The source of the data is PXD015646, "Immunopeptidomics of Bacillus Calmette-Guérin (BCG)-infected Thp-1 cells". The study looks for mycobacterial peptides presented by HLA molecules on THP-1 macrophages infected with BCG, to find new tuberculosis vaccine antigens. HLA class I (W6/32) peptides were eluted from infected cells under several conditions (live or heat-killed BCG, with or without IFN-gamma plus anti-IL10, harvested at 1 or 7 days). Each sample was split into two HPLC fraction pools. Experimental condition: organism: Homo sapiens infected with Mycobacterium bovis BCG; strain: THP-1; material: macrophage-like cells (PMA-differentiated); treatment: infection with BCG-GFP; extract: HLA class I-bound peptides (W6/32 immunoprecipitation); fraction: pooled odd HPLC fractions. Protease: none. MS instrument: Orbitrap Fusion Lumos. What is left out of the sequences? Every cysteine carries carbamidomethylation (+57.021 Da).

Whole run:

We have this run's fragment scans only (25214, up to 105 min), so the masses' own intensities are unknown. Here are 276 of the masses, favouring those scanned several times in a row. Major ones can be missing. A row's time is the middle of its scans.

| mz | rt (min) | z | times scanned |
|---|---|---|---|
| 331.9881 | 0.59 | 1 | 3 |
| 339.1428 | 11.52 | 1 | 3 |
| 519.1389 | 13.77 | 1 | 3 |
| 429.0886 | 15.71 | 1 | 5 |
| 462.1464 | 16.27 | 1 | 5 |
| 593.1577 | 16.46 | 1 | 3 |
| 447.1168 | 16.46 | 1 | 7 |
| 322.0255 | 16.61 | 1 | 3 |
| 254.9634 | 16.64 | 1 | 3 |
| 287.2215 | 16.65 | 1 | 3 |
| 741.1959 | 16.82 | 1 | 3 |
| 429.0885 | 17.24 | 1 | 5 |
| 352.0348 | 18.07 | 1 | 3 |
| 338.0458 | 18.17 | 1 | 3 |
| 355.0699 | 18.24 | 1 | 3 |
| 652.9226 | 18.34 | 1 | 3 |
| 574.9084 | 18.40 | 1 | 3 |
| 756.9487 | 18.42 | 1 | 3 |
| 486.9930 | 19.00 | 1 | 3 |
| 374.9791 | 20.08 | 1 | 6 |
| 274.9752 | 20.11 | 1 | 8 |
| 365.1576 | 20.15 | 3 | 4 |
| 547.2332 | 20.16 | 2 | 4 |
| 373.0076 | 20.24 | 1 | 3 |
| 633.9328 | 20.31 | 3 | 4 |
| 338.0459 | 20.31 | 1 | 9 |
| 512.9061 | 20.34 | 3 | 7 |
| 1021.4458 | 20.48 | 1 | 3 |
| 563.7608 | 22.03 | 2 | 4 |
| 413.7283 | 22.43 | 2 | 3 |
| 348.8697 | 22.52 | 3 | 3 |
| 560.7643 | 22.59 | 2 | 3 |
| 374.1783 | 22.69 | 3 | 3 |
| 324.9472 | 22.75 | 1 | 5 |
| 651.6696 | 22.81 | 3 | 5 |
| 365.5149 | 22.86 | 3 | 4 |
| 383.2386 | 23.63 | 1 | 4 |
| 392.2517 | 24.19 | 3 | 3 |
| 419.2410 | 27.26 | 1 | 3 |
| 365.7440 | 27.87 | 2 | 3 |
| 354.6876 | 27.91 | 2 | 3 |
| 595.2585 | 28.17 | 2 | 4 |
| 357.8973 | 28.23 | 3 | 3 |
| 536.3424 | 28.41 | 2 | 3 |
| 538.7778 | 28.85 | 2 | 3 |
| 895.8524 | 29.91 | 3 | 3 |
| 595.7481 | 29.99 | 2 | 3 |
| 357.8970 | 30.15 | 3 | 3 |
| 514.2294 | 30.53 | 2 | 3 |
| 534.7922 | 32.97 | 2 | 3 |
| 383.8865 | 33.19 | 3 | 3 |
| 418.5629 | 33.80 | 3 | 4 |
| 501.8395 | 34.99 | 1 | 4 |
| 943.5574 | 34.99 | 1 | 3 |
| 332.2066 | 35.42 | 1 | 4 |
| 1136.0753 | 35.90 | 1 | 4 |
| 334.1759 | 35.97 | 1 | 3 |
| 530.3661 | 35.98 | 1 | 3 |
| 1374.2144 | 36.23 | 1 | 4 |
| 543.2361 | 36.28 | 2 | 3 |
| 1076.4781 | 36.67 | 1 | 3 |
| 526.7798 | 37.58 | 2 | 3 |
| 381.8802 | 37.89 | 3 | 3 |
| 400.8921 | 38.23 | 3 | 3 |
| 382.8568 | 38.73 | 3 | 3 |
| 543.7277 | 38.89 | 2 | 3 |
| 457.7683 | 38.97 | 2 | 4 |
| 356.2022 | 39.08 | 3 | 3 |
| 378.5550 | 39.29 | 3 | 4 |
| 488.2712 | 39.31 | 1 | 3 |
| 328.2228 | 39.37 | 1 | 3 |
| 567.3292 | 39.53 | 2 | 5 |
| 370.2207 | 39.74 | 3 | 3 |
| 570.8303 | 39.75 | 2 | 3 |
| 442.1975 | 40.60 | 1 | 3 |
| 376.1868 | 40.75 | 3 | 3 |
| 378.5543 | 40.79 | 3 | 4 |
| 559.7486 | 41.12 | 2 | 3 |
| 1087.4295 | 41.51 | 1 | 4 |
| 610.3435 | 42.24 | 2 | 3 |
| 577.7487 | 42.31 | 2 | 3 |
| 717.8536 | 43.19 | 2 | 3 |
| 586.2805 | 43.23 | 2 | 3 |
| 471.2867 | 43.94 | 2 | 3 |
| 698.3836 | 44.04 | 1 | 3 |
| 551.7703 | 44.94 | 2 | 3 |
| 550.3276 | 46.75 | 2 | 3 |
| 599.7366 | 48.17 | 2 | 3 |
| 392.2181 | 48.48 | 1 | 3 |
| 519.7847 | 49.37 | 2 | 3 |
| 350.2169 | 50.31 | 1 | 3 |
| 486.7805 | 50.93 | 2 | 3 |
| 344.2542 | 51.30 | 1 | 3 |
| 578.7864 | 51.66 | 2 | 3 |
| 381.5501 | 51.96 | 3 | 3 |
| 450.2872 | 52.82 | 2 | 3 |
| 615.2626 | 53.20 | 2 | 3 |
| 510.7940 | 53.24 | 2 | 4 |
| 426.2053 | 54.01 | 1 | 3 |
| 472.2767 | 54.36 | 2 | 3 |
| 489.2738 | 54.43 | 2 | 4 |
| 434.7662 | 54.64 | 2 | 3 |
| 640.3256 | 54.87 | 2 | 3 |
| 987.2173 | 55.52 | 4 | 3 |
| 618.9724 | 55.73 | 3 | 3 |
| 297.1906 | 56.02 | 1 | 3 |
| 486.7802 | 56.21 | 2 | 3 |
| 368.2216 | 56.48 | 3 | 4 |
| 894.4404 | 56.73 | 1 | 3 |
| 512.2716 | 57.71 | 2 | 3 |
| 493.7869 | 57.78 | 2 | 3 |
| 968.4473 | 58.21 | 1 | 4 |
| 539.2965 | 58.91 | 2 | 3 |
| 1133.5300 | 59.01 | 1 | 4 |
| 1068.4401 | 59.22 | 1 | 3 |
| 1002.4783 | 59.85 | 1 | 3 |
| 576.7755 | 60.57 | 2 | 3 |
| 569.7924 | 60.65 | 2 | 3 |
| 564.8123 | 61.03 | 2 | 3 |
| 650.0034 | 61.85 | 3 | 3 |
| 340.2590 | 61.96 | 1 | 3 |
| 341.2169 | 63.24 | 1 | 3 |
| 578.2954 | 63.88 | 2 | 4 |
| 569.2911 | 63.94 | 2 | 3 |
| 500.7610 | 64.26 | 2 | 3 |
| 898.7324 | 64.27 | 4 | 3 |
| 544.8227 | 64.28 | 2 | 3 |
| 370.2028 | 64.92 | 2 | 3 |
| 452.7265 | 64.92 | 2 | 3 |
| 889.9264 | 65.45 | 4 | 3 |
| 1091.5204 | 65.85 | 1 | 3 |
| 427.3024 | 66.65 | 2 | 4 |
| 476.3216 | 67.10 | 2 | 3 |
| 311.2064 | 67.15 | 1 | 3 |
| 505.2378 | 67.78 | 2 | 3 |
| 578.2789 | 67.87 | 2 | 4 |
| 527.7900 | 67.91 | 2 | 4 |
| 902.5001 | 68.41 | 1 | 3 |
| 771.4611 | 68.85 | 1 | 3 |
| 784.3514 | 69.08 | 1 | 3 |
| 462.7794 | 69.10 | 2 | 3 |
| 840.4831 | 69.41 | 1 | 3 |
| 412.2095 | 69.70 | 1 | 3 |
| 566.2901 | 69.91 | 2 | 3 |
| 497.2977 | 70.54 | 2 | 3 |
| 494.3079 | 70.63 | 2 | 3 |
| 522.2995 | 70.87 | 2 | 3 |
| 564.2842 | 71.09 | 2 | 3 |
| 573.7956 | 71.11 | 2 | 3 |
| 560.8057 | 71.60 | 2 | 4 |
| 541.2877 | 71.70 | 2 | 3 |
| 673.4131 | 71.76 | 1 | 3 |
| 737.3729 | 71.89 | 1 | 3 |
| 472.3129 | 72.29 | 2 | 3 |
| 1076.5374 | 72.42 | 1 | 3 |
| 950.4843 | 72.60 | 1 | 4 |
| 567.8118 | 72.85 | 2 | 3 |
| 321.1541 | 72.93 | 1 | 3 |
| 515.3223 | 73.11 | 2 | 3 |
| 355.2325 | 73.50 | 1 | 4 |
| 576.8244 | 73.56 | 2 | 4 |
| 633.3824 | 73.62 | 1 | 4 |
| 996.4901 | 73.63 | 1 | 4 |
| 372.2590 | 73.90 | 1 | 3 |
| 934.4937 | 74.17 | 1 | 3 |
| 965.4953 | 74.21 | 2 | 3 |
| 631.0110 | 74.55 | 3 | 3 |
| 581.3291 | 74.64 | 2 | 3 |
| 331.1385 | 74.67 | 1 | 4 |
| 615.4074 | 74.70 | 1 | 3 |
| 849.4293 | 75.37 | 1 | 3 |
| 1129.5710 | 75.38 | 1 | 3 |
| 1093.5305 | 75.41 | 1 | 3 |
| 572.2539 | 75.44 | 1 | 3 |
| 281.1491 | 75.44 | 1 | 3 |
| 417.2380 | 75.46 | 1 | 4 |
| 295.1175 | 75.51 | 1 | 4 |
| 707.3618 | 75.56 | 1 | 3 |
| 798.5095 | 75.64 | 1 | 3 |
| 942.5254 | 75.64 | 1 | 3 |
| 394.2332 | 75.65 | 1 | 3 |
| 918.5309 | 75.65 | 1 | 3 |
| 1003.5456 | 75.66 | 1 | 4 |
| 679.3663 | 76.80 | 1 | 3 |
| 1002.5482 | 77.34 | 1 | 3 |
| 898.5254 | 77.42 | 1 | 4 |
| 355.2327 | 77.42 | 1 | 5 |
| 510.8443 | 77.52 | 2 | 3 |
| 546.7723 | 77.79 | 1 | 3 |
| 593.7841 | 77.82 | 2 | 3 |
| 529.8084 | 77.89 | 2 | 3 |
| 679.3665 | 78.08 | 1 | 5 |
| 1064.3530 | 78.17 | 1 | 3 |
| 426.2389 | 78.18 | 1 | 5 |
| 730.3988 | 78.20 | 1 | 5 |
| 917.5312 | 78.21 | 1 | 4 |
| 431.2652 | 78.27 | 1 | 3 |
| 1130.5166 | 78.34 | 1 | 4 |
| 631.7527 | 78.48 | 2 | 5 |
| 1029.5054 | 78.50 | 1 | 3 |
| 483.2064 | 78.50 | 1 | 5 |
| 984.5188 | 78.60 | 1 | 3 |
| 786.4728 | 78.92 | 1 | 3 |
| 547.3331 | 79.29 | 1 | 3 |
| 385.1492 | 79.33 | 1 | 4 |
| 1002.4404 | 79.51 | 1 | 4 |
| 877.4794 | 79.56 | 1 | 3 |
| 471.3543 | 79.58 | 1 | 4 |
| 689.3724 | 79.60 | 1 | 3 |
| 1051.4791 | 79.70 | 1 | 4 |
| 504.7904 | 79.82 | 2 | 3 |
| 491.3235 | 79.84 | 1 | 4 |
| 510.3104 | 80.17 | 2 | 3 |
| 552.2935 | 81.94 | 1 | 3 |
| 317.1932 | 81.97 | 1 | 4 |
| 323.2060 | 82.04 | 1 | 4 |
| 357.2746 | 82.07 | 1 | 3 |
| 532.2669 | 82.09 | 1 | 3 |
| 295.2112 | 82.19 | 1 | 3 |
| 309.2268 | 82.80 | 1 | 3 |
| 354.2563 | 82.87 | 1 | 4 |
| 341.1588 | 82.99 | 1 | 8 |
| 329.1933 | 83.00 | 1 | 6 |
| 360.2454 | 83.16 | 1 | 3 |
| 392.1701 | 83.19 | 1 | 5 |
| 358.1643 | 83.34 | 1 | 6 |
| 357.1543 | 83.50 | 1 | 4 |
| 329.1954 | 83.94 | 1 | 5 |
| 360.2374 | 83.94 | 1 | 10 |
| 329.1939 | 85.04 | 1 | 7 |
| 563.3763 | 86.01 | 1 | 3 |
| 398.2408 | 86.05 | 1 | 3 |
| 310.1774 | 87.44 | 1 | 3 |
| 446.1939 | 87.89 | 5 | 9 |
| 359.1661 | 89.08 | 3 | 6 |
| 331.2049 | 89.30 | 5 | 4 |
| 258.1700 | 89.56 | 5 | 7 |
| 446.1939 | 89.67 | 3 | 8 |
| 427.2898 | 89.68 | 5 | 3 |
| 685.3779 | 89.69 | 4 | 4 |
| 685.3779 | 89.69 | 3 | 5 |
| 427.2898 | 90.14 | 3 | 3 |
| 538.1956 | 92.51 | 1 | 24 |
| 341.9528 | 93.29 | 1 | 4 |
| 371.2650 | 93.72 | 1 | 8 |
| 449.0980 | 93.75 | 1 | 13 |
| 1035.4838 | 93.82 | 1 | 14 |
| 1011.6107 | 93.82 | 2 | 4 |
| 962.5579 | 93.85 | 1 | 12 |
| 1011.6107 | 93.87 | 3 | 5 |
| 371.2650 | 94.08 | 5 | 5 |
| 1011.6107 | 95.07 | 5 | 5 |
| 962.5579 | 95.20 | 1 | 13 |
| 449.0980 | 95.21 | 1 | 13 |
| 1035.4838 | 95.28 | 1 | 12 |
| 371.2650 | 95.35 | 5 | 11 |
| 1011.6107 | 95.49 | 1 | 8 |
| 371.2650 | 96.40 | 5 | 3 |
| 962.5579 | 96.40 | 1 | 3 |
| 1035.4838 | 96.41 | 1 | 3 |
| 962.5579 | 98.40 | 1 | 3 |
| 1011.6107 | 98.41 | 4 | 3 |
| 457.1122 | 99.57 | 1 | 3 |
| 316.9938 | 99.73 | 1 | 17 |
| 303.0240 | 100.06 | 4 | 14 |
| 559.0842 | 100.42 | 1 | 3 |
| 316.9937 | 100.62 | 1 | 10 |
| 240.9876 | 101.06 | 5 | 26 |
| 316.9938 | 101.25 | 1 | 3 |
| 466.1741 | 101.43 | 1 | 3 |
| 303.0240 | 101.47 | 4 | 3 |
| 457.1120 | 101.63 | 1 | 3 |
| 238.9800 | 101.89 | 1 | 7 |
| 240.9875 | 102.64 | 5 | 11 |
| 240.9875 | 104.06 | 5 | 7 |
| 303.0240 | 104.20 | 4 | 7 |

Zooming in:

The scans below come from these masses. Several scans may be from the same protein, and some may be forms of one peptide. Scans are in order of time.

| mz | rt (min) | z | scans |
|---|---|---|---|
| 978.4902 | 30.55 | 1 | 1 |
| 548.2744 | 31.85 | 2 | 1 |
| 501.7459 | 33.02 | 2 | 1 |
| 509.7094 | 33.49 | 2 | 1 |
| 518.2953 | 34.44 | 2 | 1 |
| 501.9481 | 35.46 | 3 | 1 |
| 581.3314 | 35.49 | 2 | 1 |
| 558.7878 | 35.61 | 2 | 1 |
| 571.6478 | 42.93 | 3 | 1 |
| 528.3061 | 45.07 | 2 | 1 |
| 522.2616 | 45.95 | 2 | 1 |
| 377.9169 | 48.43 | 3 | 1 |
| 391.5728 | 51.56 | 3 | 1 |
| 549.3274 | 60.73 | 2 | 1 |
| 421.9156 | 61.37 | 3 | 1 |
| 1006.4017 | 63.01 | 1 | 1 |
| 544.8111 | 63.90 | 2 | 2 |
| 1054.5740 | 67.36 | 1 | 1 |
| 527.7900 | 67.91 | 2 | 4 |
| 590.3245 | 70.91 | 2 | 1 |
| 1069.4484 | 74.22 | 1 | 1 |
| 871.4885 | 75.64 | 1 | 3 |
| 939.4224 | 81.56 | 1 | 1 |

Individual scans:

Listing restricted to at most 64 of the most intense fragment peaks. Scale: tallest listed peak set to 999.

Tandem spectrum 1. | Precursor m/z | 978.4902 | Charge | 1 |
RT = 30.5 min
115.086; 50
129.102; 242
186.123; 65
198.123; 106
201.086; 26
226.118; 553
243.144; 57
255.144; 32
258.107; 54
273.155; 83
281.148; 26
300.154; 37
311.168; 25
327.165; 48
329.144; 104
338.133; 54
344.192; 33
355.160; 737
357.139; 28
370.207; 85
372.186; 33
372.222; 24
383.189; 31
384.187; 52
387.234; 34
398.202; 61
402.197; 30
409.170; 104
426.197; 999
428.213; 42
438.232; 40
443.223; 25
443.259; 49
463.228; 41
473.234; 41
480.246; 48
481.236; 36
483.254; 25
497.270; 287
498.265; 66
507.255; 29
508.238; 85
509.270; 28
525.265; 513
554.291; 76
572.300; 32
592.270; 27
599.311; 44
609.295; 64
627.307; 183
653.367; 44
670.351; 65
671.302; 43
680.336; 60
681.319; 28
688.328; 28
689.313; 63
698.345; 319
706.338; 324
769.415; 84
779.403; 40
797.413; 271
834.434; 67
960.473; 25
Peak assignments: {"426.197": "PQEA internal", "355.160": "PQE internal", "525.265": "PQEAV internal", "706.338": "y6", "698.345": "b7", "797.413": "b8", "627.307": "b6", "329.144": "QEA internal", "370.207": "b4", "769.415": "a8", "273.155": "b3", "834.434": "y7", "498.265": "b5", "670.351": "a7", "689.313": "y6-NH3", "680.336": "b7-H2O", "599.311": "a6", "428.213": "QEAV internal", "779.403": "b8-H2O", "300.154": "EAV internal", "681.319": "b7-NH3", "688.328": "y6-H2O", "281.148": "y2", "960.473": "precursor-H2O", "483.254": "KPQE internal"}
Match: SGKPQEAVY
Assignment confidence: confident
Competing matches: n/a
Protein: Ras GTPase-activating protein-binding protein 2 (G3BP2, Q9UN86, Homo sapiens)

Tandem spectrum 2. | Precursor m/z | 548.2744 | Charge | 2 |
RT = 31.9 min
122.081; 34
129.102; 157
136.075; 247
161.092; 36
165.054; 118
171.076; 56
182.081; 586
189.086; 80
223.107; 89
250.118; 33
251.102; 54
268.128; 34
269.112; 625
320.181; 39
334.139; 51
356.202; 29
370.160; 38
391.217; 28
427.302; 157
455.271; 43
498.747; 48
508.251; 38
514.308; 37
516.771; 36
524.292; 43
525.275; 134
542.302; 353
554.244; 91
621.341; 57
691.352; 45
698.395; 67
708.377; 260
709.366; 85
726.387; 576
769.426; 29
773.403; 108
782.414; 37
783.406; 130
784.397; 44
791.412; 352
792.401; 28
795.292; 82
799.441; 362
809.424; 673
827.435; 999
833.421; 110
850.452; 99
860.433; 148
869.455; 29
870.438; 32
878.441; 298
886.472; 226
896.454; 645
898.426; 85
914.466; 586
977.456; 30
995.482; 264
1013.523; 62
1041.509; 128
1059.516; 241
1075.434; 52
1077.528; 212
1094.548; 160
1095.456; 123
Peak assignments: {"827.435": "b8", "809.424": "b8-H2O", "269.112": "y2", "182.081": "y1", "914.466": "b9", "726.387": "b7", "799.441": "a8", "542.302": "b5", "878.441": "y8-H2O", "708.377": "b7-H2O", "136.075": "imm. Y", "886.472": "a9", "525.275": "b5-NH3", "554.244": "y5", "709.366": "b7-NH3", "189.086": "ST internal", "698.395": "a7", "621.341": "b6-H2O", "171.076": "ST-H2O internal", "251.102": "y2-H2O", "524.292": "b5-H2O", "455.271": "b4", "320.181": "b6(2+)", "370.160": "y3", "514.308": "a5", "161.092": "ST-CO internal", "356.202": "b3"}
Match: QARVSPSTSY
Assignment confidence: confident
Competing matches: n/a
Protein: Mini-chromosome maintenance complex-binding protein (MCMBP, Q9BTE3, Homo sapiens)

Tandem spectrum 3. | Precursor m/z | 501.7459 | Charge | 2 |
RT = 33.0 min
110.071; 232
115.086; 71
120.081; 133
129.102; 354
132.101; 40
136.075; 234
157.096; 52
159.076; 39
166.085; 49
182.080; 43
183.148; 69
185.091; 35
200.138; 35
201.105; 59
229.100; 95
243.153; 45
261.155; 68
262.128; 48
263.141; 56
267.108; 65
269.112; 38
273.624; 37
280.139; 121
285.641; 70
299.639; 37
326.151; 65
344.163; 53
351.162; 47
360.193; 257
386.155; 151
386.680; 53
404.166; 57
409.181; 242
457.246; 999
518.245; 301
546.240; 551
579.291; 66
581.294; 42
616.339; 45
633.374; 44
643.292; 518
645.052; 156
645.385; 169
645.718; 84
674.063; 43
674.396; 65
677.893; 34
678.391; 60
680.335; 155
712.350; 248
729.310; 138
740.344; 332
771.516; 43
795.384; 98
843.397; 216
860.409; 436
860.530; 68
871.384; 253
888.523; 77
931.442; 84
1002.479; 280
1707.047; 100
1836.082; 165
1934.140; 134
Peak assignments: {"457.246": "y4", "546.240": "b5", "643.292": "b6", "860.409": "y7", "740.344": "b7", "518.245": "a5", "1002.479": "precursor", "360.193": "y3", "871.384": "b8", "712.350": "a7", "409.181": "b4", "110.071": "imm. H", "386.155": "HEH-H2O internal", "280.139": "b3", "229.100": "PM internal", "931.442": "y8", "115.086": "a2", "326.151": "PPM internal", "267.108": "HE internal", "201.105": "PM-CO internal", "404.166": "HEH internal", "263.141": "y2", "262.128": "b3-H2O", "132.101": "y1", "273.624": "b5(2+)"}
Match: AAHEHPPML
Assignment confidence: confident
Competing matches: n/a
Protein: Microtubule-associated protein 10 (MAP10, Q9P2G4, Homo sapiens)

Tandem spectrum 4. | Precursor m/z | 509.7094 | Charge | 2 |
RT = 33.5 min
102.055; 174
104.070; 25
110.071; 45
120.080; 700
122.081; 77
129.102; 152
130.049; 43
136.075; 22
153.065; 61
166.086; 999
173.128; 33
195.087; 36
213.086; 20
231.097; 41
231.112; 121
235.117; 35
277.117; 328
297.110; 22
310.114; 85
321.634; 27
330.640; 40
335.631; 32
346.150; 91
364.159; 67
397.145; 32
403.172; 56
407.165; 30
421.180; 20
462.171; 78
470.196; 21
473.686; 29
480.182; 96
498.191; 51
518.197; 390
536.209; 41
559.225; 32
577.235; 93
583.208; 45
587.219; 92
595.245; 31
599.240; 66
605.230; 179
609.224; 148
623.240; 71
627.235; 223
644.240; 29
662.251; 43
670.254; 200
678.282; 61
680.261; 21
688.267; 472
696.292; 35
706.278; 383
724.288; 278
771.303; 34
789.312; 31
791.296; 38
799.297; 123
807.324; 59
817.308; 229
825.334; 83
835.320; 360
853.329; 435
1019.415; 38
Peak assignments: {"166.086": "y1", "120.080": "imm. F", "853.329": "b8", "518.197": "b5-H2O", "706.278": "b7-H2O", "835.320": "b8-H2O", "277.117": "y2-H2O", "724.288": "b7", "605.230": "b6-H2O", "102.055": "a1", "346.150": "b3-H2O", "310.114": "HGD internal", "825.334": "a8", "623.240": "b6", "364.159": "b3", "403.172": "b4-H2O", "110.071": "imm. H", "231.097": "TE internal", "536.209": "b5", "195.087": "HG internal", "235.117": "PH internal", "696.292": "a7", "397.145": "HGDS internal", "595.245": "a6", "407.165": "PHGD internal", "421.180": "b4", "213.086": "TE-H2O internal"}
Match: EPHGDSTEF
Assignment confidence: confident
Competing matches: n/a
Protein: Chaperone Ric-8A (RIC8A, Q9NPQ8, Homo sapiens)

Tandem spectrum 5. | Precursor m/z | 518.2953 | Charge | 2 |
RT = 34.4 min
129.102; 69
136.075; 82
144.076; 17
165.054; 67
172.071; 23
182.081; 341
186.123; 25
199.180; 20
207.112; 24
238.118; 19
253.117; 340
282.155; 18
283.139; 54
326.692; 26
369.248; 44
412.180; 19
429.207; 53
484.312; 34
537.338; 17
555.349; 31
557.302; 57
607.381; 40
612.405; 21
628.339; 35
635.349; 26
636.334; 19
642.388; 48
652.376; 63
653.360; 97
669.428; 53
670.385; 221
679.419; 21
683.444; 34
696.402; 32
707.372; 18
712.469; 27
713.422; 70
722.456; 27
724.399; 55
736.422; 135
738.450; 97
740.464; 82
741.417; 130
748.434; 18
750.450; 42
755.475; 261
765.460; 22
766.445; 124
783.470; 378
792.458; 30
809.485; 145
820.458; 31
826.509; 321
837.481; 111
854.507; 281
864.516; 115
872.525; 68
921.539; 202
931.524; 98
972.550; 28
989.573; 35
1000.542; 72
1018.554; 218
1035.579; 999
Peak assignments: {"1035.579": "precursor", "783.470": "b7", "182.081": "y1", "253.117": "y2", "826.509": "a8", "854.507": "b8", "755.475": "a7", "670.385": "b6", "921.539": "y8", "736.422": "y6", "766.445": "b7-NH3", "864.516": "y7", "837.481": "b8-NH3", "653.360": "b6-NH3", "136.075": "imm. Y", "652.376": "b6-H2O", "557.302": "b5", "283.139": "b3-NH3", "429.207": "b4", "642.388": "a6", "607.381": "y5", "484.312": "EKLI internal", "326.692": "b6-H2O(2+)", "186.123": "GK internal", "172.071": "b2", "765.460": "b7-H2O", "412.180": "b4-NH3", "282.155": "b3-H2O", "144.076": "a2"}
Match: NGKEKLIAY
Assignment confidence: confident
Competing matches: n/a
Protein: Alpha-1,3-mannosyl-glycoprotein 4-beta-N-acetylglucosaminyltransferase A (MGAT4A, Q9UM21, Homo sapiens)

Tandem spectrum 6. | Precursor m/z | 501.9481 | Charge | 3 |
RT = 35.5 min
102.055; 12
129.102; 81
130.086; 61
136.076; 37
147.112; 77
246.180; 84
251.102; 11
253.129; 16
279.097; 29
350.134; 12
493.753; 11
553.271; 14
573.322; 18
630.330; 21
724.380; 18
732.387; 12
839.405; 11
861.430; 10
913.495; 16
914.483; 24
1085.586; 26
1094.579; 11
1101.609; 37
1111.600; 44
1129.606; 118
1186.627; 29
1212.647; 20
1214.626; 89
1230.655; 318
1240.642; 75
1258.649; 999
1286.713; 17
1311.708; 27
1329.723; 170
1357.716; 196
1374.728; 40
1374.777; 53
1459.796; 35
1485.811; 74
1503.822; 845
Peak assignments: {"1258.649": "b11", "1503.822": "precursor", "1230.655": "a11", "1357.716": "b12", "1329.723": "a12", "1129.606": "b10", "246.180": "y2", "129.102": "y1-H2O", "147.112": "y1", "1240.642": "b11-H2O", "130.086": "y1-NH3", "1374.777": "y12", "1111.600": "b10-H2O", "1101.609": "a10", "914.483": "b8-NH3", "573.322": "y5", "1286.713": "y11-NH3", "913.495": "b8-H2O", "102.055": "a1"}
Match: EAGFRRLTPTEVK
Assignment confidence: probable
Competing matches: n/a
Protein: Proteasome subunit alpha type-2 (PSMA2, P25787, Homo sapiens)

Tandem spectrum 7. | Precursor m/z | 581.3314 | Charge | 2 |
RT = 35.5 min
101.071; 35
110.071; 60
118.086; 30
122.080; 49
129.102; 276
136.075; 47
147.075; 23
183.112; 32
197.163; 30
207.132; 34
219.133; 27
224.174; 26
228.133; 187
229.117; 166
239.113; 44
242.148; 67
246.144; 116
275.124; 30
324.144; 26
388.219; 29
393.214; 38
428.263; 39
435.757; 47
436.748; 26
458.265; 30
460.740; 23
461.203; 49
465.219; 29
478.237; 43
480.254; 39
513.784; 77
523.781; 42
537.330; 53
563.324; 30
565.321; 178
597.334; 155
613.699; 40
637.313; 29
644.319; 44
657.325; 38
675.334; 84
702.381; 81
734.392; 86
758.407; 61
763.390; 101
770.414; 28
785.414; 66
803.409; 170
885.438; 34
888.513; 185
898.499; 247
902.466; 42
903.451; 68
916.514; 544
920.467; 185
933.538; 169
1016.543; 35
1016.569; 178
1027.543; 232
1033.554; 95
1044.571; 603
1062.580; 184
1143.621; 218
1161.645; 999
Peak assignments: {"1161.645": "precursor", "1044.571": "b8", "916.514": "b7", "898.499": "b7-H2O", "1027.543": "b8-NH3", "228.133": "y2-H2O", "888.513": "a7", "920.467": "y7", "565.321": "b4", "1016.569": "a8", "229.117": "y2-NH3", "597.334": "y5", "246.144": "y2", "1033.554": "y8", "734.392": "y6", "702.381": "b5", "513.784": "b8-H2O(2+)", "903.451": "y7-NH3", "242.148": "LQ internal", "785.414": "b6-H2O", "110.071": "imm. H", "537.330": "a4", "461.203": "WHH internal", "239.113": "HT internal", "902.466": "y7-H2O", "428.263": "b3", "480.254": "HTLQ internal", "393.214": "b6-H2O(2+)", "101.071": "imm. Q", "118.086": "y1", "275.124": "HH internal", "324.144": "WH internal", "224.174": "b2-H2O", "460.740": "y7(2+)"}
Match: KLWHHTLQV
Assignment confidence: confident
Competing matches: n/a
Protein: tRNA-dihydrouridine(16/17) synthase [NAD(P)(+)]-like (DUS1L, Q6P1R4, Homo sapiens)

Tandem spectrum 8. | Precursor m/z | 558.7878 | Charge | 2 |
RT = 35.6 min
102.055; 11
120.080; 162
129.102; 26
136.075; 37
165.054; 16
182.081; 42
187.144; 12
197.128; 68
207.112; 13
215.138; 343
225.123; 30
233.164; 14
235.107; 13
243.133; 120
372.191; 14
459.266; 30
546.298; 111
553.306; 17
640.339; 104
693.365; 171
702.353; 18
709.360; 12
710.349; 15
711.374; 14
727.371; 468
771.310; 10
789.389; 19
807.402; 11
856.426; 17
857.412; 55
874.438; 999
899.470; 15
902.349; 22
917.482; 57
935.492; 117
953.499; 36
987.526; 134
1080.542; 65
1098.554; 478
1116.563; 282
Peak assignments: {"874.438": "y7", "727.371": "y6", "215.138": "a2", "1116.563": "precursor", "120.080": "imm. F", "987.526": "y8", "243.133": "b2", "935.492": "b8", "640.339": "y5", "917.482": "b8-H2O", "857.412": "y7-NH3", "182.081": "y1", "136.075": "imm. Y", "459.266": "SRSK internal", "225.123": "b2-H2O", "789.389": "b7-H2O", "702.353": "b6-H2O", "856.426": "y7-H2O", "553.306": "y4", "710.349": "y6-NH3", "372.191": "b3-H2O", "235.107": "FS internal", "207.112": "FS-CO internal", "709.360": "y6-H2O", "102.055": "a1", "807.402": "b7"}
Match: ELFSSRSKY
Assignment confidence: confident
Competing matches: n/a
Protein: Methionine-R-sulfoxide reductase B1 (MSRB1, Q9NZV6, Homo sapiens)

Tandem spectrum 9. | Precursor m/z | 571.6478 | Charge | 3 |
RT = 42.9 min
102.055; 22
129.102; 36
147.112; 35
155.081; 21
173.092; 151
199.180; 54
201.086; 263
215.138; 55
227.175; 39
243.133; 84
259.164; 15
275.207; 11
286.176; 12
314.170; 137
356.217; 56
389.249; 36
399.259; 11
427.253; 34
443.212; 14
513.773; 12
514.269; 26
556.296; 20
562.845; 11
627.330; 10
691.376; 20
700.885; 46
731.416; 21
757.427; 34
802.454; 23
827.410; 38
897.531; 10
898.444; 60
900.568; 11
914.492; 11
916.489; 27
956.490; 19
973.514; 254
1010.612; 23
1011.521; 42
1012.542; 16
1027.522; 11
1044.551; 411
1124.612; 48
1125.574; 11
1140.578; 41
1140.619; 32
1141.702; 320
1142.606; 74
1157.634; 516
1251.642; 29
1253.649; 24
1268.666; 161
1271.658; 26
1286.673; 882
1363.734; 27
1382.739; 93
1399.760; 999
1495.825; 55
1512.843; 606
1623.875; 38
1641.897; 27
Peak assignments: {"1399.760": "y13", "1286.673": "y12", "1512.843": "y14", "1157.634": "y11", "1044.551": "y10", "201.086": "b2", "973.514": "y9", "1268.666": "y12-H2O", "173.092": "a2", "314.170": "b3", "1382.739": "y13-NH3", "243.133": "EI internal", "356.217": "EIL internal", "215.138": "EI-CO internal", "1495.825": "y14-NH3", "199.180": "IL-CO internal", "227.175": "IL internal", "1623.875": "y15-H2O", "389.249": "y3", "129.102": "y1-H2O", "147.112": "y1", "427.253": "b4", "916.489": "y8", "1641.897": "y15", "514.269": "y10-NH3(2+)", "802.454": "y7", "102.055": "imm. E", "731.416": "y6", "691.376": "y13-H2O(2+)", "556.296": "b5", "956.490": "y9-NH3", "513.773": "y10-H2O(2+)", "286.176": "a3", "275.207": "y2", "1027.522": "y10-NH3", "399.259": "a4"}
Match: AEILELAGNAARDNKK
Assignment confidence: confident
Competing matches: n/a
Protein: Histone H2A type 1-D (H2AC7, P20671, Homo sapiens) (or a close relative)

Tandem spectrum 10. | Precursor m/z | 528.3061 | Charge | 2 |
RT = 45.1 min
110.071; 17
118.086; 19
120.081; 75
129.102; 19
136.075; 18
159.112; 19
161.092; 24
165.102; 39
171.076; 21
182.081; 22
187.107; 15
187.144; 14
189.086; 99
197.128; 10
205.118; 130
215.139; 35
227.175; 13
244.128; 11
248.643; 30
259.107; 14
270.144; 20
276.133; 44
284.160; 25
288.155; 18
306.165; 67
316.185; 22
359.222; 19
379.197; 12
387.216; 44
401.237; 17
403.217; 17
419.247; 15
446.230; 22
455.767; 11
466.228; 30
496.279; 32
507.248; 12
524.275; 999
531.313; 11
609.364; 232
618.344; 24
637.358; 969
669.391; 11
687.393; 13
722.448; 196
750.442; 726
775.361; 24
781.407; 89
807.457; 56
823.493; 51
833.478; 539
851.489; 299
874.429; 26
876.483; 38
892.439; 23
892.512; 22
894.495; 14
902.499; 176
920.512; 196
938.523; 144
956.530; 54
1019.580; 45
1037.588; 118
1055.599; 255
Peak assignments: {"524.275": "b4", "637.358": "b5", "750.442": "b6", "833.478": "b7-H2O", "851.489": "b7", "1055.599": "precursor", "609.364": "a5", "722.448": "a6", "920.512": "b8-H2O", "938.523": "b8", "205.118": "y2", "189.086": "TS internal", "306.165": "y3", "823.493": "a7", "387.216": "b3", "215.139": "LT internal", "496.279": "a4", "161.092": "TS-CO internal", "171.076": "TS-H2O internal", "118.086": "y1", "359.222": "a3", "288.155": "y3-H2O", "401.237": "y4-H2O", "110.071": "imm. H", "187.107": "y2-H2O", "419.247": "y4", "187.144": "LT-CO internal", "227.175": "IL internal", "507.248": "b4-NH3", "669.391": "y6", "197.128": "LT-H2O internal"}
Match: RMVHILTSV
Assignment confidence: confident
Competing matches: n/a
Protein: Ataxin-2 (ATXN2, Q99700, Homo sapiens)
Probably co-isolated: FQYSKSPSL (2+, m/z 528.77): b2 276.133, y3 316.185, y4 403.217, y5 531.313, y6 618.344, y7 781.407

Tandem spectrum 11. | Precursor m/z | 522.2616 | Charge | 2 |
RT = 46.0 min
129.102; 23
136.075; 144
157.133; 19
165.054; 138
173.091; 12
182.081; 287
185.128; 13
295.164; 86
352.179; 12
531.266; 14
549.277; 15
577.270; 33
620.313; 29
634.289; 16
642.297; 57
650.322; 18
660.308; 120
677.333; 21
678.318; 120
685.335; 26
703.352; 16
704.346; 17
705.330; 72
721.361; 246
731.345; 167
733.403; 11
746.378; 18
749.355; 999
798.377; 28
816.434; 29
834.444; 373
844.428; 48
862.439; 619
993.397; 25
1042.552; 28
Peak assignments: {"749.355": "b7", "862.439": "b8", "834.444": "a8", "182.081": "y1", "721.361": "a7", "731.345": "b7-H2O", "136.075": "imm. Y", "678.318": "b6", "660.308": "b6-H2O", "295.164": "y2", "844.428": "b8-H2O", "577.270": "b5", "157.133": "AL-CO internal", "650.322": "a6", "549.277": "a5", "185.128": "AL internal", "173.091": "AT internal"}
Match: EGRYATALY
Assignment confidence: confident
Competing matches: n/a
Protein: ATP synthase peripheral stalk subunit OSCP, mitochondrial (ATP5PO, P48047, Homo sapiens)

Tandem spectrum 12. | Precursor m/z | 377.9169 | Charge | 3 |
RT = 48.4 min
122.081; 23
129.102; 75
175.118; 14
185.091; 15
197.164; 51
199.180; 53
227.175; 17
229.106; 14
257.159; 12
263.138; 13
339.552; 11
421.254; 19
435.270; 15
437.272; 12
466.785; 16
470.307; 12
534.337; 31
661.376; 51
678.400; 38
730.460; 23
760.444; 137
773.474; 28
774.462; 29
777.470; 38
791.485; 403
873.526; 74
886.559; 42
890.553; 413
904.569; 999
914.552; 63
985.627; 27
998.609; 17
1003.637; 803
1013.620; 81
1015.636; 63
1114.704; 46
Peak assignments: {"1003.637": "y8", "890.553": "y7", "760.444": "y6-NH3", "873.526": "y7-NH3", "199.180": "IL-CO internal", "777.470": "y6", "534.337": "y4", "985.627": "y8-H2O", "421.254": "y3", "227.175": "IL internal", "437.272": "y7-NH3(2+)", "470.307": "ILSR internal", "257.159": "y2-NH3"}
Match: KILSRLFRV
Assignment confidence: confident
Competing matches: n/a
Protein: MOB kinase activator 3A (MOB3A, Q96BX8, Homo sapiens)

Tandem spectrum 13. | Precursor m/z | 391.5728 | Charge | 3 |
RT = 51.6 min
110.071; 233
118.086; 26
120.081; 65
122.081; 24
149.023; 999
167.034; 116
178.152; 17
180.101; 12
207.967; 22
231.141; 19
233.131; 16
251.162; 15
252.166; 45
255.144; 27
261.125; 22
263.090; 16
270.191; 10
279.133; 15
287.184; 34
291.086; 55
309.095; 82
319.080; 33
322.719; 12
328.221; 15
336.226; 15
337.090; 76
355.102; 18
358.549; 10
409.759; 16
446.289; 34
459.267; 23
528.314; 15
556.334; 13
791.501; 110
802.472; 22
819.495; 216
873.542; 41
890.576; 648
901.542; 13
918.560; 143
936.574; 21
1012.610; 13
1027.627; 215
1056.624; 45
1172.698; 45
Peak assignments: {"110.071": "imm. H", "819.495": "b6", "918.560": "b7", "791.501": "a6", "120.081": "imm. F", "1172.698": "precursor", "287.184": "b4(2+)", "255.144": "y2", "118.086": "y1", "802.472": "b6-NH3", "528.314": "b8(2+)", "901.542": "b7-NH3", "556.334": "b4-NH3", "270.191": "b2"}
Match: RLFRVFVHV
Assignment confidence: confident
Competing matches: n/a
Protein: MOB kinase activator 3A (MOB3A, Q96BX8, Homo sapiens) (or a close relative)

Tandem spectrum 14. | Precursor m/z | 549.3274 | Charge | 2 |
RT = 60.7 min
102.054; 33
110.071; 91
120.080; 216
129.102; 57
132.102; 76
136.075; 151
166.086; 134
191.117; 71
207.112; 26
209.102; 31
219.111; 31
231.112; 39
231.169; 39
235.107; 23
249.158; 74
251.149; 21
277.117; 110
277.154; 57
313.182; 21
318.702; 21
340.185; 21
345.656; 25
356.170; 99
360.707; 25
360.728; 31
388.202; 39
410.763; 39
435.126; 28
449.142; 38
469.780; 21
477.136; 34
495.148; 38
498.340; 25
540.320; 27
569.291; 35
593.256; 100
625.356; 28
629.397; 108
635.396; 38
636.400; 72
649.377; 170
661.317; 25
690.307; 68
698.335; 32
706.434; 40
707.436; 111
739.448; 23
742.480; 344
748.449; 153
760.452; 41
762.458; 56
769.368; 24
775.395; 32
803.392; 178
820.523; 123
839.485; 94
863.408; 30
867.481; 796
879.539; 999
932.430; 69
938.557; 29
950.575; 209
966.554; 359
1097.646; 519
Peak assignments: {"879.539": "y7", "867.481": "b7", "1097.646": "precursor", "966.554": "b8", "742.480": "y6", "120.080": "imm. F", "950.575": "y8", "629.397": "y5", "356.170": "b3", "839.485": "a7", "110.071": "imm. H", "132.102": "y1", "191.117": "a2", "231.169": "y2", "102.054": "imm. E", "209.102": "AH internal", "219.111": "b2", "938.557": "a8", "625.356": "b5", "540.320": "precursor-H2O(2+)", "251.149": "HL internal", "313.182": "b5(2+)"}
Match: FAHLRLEVL
Assignment confidence: confident
Competing matches: n/a
Protein: Uncharacterized protein C6orf136 (C6orf136, Q5SQH8, Homo sapiens)
Probably co-isolated: YAKDDPLEF (2+, m/z 549.26): y1 166.086, b2 235.107, b5 593.256, b6 690.307, b7 803.392, y7 863.408, b8 932.430

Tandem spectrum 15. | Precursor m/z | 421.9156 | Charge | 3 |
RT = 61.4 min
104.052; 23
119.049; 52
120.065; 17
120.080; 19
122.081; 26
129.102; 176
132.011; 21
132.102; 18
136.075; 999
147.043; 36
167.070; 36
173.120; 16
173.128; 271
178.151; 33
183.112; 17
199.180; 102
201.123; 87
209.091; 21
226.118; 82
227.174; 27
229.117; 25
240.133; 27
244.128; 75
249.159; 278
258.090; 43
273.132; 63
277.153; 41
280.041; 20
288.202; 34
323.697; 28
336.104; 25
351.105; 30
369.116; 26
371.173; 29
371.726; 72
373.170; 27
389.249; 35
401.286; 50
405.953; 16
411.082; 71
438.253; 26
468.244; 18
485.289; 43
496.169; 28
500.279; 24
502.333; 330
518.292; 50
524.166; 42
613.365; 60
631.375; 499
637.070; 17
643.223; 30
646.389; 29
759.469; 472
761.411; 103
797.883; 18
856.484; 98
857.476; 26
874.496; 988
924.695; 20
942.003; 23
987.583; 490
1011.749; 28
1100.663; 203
Peak assignments: {"136.075": "imm. Y", "874.496": "y7", "631.375": "y5", "987.583": "y8", "759.469": "y6", "502.333": "y4", "249.159": "a2", "1100.663": "y9", "199.180": "LL-CO internal", "856.484": "y7-H2O", "201.123": "LD-CO internal", "244.128": "DK internal", "371.726": "y6-NH3(2+)", "613.365": "y5-H2O", "401.286": "y3", "485.289": "y8-H2O(2+)", "277.153": "b2", "288.202": "y2", "227.174": "LL internal", "373.170": "DKE internal", "857.476": "y7-NH3", "229.117": "LD internal", "500.279": "ETLR internal", "132.102": "y1"}
Match: YLLDKETLRL
Assignment confidence: confident
Competing matches: n/a
Protein: Protein zer-1 homolog (ZER1, Q7Z7L7, Homo sapiens)

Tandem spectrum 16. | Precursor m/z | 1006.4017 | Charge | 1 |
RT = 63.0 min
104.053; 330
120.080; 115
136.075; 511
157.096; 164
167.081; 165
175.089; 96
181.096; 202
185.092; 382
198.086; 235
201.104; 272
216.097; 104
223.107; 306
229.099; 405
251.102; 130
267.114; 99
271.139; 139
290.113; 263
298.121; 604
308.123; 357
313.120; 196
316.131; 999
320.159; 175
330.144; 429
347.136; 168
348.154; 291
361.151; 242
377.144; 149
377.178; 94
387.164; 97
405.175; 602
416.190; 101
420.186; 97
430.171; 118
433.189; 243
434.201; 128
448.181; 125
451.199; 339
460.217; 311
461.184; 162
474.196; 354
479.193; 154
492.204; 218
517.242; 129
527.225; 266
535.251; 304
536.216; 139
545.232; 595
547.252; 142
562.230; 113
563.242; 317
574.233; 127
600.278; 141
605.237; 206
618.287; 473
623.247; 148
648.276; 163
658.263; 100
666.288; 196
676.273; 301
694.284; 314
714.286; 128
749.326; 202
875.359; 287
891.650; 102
Peak assignments: {"316.131": "b3", "405.175": "PSYG internal", "136.075": "imm. Y", "330.144": "PSY-H2O internal", "229.099": "b2", "308.123": "SYG internal", "451.199": "a4", "104.053": "imm. M", "563.242": "PSYGSA internal", "694.284": "b7", "676.273": "b7-H2O", "348.154": "PSY internal", "875.359": "y8", "201.104": "a2", "290.113": "SAM internal", "198.086": "GSA-H2O internal", "492.204": "PSYGS internal", "605.237": "b6-H2O", "313.120": "y2", "666.288": "a7", "347.136": "GSAM internal", "461.184": "b4-H2O", "479.193": "b4", "623.247": "b6", "536.216": "b5", "216.097": "GSA internal"}
Match: MPSYGSAMY
Assignment confidence: confident
Competing matches: n/a
Protein: Transcription factor HIVEP3 (HIVEP3, Q5T1R4, Homo sapiens)

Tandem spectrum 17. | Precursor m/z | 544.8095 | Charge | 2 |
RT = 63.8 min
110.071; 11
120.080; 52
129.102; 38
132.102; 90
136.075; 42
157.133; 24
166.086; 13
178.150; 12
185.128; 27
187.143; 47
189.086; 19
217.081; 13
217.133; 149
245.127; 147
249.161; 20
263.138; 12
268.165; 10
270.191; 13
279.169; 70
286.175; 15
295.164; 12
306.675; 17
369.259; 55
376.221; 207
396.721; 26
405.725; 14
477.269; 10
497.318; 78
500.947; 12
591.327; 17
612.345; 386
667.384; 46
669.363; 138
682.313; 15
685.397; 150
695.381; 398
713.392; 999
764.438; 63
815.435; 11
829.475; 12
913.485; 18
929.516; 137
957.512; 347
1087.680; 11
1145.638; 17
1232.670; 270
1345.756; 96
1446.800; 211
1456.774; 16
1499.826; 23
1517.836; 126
Peak assignments: {"713.392": "b6", "695.381": "b6-H2O", "612.345": "b5", "957.512": "b8", "376.221": "y3", "685.397": "a6", "217.133": "PF-CO internal", "245.127": "PF internal", "929.516": "a8", "132.102": "y1", "497.318": "b4", "279.169": "y2", "369.259": "b3", "120.080": "imm. F", "396.721": "b7-H2O(2+)", "249.161": "b4(2+)", "189.086": "DT-CO internal", "306.675": "b5(2+)", "405.725": "b7(2+)", "270.191": "b2", "217.081": "DT internal", "477.269": "y4"}
Match: RLVQDTPFL
Assignment confidence: confident
Competing matches: n/a
Protein: Caspase recruitment domain-containing protein 19 (CARD19, Q96LW7, Homo sapiens)

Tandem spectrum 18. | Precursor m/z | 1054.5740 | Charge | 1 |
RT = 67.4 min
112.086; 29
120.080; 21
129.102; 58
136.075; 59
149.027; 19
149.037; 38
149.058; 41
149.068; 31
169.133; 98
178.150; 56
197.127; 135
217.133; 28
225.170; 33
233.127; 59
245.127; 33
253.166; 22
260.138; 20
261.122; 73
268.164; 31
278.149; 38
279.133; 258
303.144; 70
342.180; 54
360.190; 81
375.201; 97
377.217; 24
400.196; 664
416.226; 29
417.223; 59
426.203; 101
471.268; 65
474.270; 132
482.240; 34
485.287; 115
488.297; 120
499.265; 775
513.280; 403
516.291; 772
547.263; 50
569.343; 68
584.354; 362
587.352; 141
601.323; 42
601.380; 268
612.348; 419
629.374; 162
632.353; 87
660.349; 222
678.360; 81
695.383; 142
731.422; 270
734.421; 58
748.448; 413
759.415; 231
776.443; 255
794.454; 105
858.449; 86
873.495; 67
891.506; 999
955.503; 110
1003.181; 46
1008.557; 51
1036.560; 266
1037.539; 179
Peak assignments: {"499.265": "b4-NH3", "516.291": "b4", "612.348": "b5-NH3", "748.448": "a6", "601.380": "a5", "1036.560": "precursor-H2O", "279.133": "y2", "776.443": "b6", "759.415": "b6-NH3", "1037.539": "precursor-NH3", "629.374": "b5", "695.383": "y5", "197.127": "b2", "488.297": "a4", "955.503": "y7", "426.203": "y3", "169.133": "a2", "858.449": "y6", "360.190": "b3", "678.360": "y5-NH3", "261.122": "y2-H2O", "873.495": "b7", "417.223": "PYR internal", "136.075": "imm. Y", "245.127": "FP internal", "112.086": "imm. R-NH3", "217.133": "FP-CO internal", "120.080": "imm. F"}
Match: VPYRIFPY
Assignment confidence: confident
Competing matches: n/a
Protein: Delta(14)-sterol reductase LBR (LBR, Q14739, Homo sapiens)

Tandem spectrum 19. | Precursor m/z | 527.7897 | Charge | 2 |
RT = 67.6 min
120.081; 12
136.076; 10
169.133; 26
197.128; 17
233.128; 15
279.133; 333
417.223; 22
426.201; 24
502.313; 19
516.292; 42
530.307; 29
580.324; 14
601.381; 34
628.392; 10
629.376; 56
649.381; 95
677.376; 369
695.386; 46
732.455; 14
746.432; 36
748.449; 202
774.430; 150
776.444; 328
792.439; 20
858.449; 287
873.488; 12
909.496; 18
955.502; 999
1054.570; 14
Same neutral mass as scan 18, at another charge and at about the same time. Recurring here: that scan's b5, b6, b7, y2, y3, y5, y6 and y7.
Peak assignments: {"955.502": "y7", "677.376": "PYRIF internal", "279.133": "y2", "776.444": "b6", "858.449": "y6", "748.449": "a6", "774.430": "PYRIFP internal", "629.376": "b5", "695.386": "y5", "516.292": "b4", "601.381": "a5", "530.307": "PYRI internal", "169.133": "a2", "426.201": "y3", "417.223": "PYR internal", "197.128": "b2", "580.324": "YRIF internal", "1054.570": "precursor", "120.081": "imm. F", "873.488": "b7", "136.076": "imm. Y"}
Match: VPYRIFPY
Assignment confidence: confident
Competing matches: n/a
Protein: Delta(14)-sterol reductase LBR (LBR, Q14739, Homo sapiens)

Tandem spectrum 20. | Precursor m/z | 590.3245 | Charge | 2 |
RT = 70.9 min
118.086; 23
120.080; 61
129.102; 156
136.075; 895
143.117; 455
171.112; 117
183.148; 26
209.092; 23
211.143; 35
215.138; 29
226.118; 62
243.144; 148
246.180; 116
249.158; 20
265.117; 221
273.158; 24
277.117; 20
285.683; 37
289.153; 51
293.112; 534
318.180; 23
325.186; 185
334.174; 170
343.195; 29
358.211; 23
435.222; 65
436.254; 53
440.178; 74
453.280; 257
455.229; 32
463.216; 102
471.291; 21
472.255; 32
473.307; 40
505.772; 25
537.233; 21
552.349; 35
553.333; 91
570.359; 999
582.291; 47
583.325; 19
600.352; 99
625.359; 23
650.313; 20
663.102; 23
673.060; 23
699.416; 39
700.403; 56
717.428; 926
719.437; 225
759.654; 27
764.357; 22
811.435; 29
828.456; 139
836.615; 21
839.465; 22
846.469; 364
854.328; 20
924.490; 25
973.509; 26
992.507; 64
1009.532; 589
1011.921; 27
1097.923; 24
Peak assignments: {"570.359": "y5", "717.428": "y6", "136.075": "imm. Y", "1009.532": "y8", "293.112": "YE internal", "143.117": "a2", "846.469": "y7", "453.280": "PLNK internal", "265.117": "YE-CO internal", "325.186": "PLN internal", "334.174": "b3", "243.144": "NK internal", "828.456": "y7-H2O", "171.112": "b2", "246.180": "y2", "463.216": "b4", "553.333": "y5-NH3", "440.178": "YEF internal", "435.222": "a4", "992.507": "y8-NH3", "120.080": "imm. F", "700.403": "y6-NH3", "473.307": "y4", "285.683": "y5(2+)", "211.143": "PL internal", "472.255": "FPLN internal", "343.195": "y3-NH3", "183.148": "PL-CO internal", "358.211": "FPL internal", "118.086": "y1", "537.233": "YEFP internal", "277.117": "EF internal"}
Match: GLYEFPLNKV
Assignment confidence: confident
Competing matches: n/a
Protein: tRNA (adenine(58)-N(1))-methyltransferase non-catalytic subunit TRM6 (TRMT6, Q9UJA5, Homo sapiens)

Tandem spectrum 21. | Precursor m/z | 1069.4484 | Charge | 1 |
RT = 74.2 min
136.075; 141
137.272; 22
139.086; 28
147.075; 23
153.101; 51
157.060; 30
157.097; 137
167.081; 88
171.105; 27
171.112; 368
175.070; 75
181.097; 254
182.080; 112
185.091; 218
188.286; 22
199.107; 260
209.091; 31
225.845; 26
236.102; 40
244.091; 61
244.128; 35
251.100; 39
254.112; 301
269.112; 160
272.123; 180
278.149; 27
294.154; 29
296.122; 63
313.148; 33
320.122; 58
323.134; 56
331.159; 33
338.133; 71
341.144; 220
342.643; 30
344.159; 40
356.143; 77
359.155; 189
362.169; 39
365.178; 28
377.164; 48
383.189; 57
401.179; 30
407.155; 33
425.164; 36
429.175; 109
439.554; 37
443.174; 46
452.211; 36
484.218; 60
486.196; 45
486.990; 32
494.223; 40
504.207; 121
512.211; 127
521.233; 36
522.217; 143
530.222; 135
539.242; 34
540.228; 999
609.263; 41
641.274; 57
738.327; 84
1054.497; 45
Peak assignments: {"540.228": "y5", "254.112": "PSS-H2O internal", "359.155": "PSSS internal", "272.123": "PSS internal", "269.112": "y2", "522.217": "y5-H2O", "136.075": "imm. Y", "530.222": "b5", "512.211": "b5-H2O", "182.080": "y1", "429.175": "b4", "738.327": "y7", "356.143": "y3", "338.133": "y3-H2O", "641.274": "y6", "383.189": "PTPS internal", "443.174": "y4", "609.263": "b6-H2O", "344.159": "YPT-H2O internal", "362.169": "YPT internal", "251.100": "y2-H2O", "425.164": "y4-H2O", "401.179": "a4"}
Match: [Gln->pyro-Glu]-QGYPTPSSSY
Assignment confidence: confident
Competing matches: n/a
Protein: Homeobox protein OTX1 (OTX1, P32242, Homo sapiens)

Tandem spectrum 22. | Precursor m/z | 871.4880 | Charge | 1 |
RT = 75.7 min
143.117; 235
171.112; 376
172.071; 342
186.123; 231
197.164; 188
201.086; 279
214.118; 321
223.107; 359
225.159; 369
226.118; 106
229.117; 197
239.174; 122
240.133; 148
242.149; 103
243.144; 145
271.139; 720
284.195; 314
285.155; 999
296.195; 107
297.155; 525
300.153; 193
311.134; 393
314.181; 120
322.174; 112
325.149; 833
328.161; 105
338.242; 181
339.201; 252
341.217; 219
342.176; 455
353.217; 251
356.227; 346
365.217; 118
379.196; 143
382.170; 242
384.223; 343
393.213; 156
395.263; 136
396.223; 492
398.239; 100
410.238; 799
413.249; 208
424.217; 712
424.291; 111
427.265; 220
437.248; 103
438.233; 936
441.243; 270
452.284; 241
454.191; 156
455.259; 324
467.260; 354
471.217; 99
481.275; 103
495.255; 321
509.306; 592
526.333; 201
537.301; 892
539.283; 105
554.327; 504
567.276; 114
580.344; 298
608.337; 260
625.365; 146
Peak assignments: {"285.155": "LGN internal", "438.233": "b5-NH3", "537.301": "b6-NH3", "271.139": "GNV internal", "554.327": "b6", "342.176": "GNVA internal", "171.112": "b2", "384.223": "LGNV internal", "455.259": "b5", "284.195": "b3", "608.337": "b7-NH3", "143.117": "a2", "427.265": "a5", "341.217": "b4", "526.333": "a6", "229.117": "y2-H2O", "300.153": "y3-H2O", "625.365": "b7", "437.248": "b5-H2O", "398.239": "LLGN internal"}
Match: GLLGNVAEV
Assignment confidence: likely
Competing matches: GNVLAVALD (unlikely)
Different peptides fit this precursor.
Protein: Protein zer-1 homolog (ZER1, Q7Z7L7, Homo sapiens), if the peptide is right

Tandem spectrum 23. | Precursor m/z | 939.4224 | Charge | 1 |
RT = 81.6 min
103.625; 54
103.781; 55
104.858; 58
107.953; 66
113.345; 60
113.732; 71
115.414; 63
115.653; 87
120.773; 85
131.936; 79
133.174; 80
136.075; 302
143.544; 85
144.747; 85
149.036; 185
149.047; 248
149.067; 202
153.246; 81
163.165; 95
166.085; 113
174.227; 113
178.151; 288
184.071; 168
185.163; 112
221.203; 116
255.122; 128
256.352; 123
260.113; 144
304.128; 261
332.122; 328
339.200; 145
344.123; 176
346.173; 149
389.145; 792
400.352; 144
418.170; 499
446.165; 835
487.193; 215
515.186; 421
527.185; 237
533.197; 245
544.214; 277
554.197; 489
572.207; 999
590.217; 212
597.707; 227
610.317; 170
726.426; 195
Peak assignments: {"572.207": "b7-H2O", "446.165": "b5", "389.145": "b4", "418.170": "a5", "515.186": "b6-H2O", "332.122": "b3", "136.075": "imm. Y", "304.128": "a3", "533.197": "b6", "590.217": "b7", "166.085": "y1"}
Match: [Gln->pyro-Glu]-QGYGGSGLAF
Assignment confidence: confident
Competing matches: n/a
Protein: Homeobox protein OTX1 (OTX1, P32242, Homo sapiens)

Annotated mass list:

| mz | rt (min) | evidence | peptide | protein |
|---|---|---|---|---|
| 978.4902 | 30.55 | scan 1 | SGKPQEAVY | G3BP2 |
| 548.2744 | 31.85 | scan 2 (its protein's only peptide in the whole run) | QARVSPSTSY | MCMBP (rests on one peptide) |
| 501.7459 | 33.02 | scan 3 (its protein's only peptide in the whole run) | AAHEHPPML | MAP10 (rests on one peptide) |
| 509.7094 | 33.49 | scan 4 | EPHGDSTEF | RIC8A |
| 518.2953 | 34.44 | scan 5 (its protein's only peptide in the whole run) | NGKEKLIAY | MGAT4A (rests on one peptide) |
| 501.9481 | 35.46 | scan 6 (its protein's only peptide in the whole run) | EAGFRRLTPTEVK | PSMA2 (rests on one peptide) |
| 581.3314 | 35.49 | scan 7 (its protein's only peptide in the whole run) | KLWHHTLQV | DUS1L (rests on one peptide) |
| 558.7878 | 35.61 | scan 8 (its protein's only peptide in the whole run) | ELFSSRSKY | MSRB1 (rests on one peptide) |
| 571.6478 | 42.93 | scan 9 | AEILELAGNAARDNKK | H2AC7 (or a close relative) |
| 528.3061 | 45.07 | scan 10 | RMVHILTSV | ATXN2 |
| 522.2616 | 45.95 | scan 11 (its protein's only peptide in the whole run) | EGRYATALY | ATP5PO (rests on one peptide) |
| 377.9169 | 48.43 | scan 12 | KILSRLFRV | MOB3A |
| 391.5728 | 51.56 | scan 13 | RLFRVFVHV | MOB3A (or a close relative) |
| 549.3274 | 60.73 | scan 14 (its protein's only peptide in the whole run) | FAHLRLEVL | C6orf136 (rests on one peptide) |
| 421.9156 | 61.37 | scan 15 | YLLDKETLRL | ZER1 |
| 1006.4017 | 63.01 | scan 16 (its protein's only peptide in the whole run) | MPSYGSAMY | HIVEP3 (rests on one peptide) |
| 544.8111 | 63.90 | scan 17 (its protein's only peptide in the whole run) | RLVQDTPFL | CARD19 (rests on one peptide) |
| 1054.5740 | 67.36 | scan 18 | VPYRIFPY | LBR |
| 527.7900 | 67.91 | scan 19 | VPYRIFPY | LBR |
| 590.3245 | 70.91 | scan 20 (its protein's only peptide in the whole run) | GLYEFPLNKV | TRMT6 (rests on one peptide) |
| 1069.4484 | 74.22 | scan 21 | [Gln->pyro-Glu]-QGYPTPSSSY | OTX1 |
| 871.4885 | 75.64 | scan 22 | GLLGNVAEV (uncertain) | ZER1, if the peptide is right |
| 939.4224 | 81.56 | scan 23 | [Gln->pyro-Glu]-QGYGGSGLAF | OTX1 |

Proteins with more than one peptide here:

- Scans 12 and 13: 2 peptides of MOB kinase activator 3A (MOB3A, Q96BX8, Homo sapiens). These scans cover residues 154-166 of its 217 residues. 1 of the peptides could also come from a close relative.
- Scans 21 and 23: 2 peptides of Homeobox protein OTX1 (OTX1, P32242, Homo sapiens). These scans cover residues 233-242 and 302-311 of its 354 residues.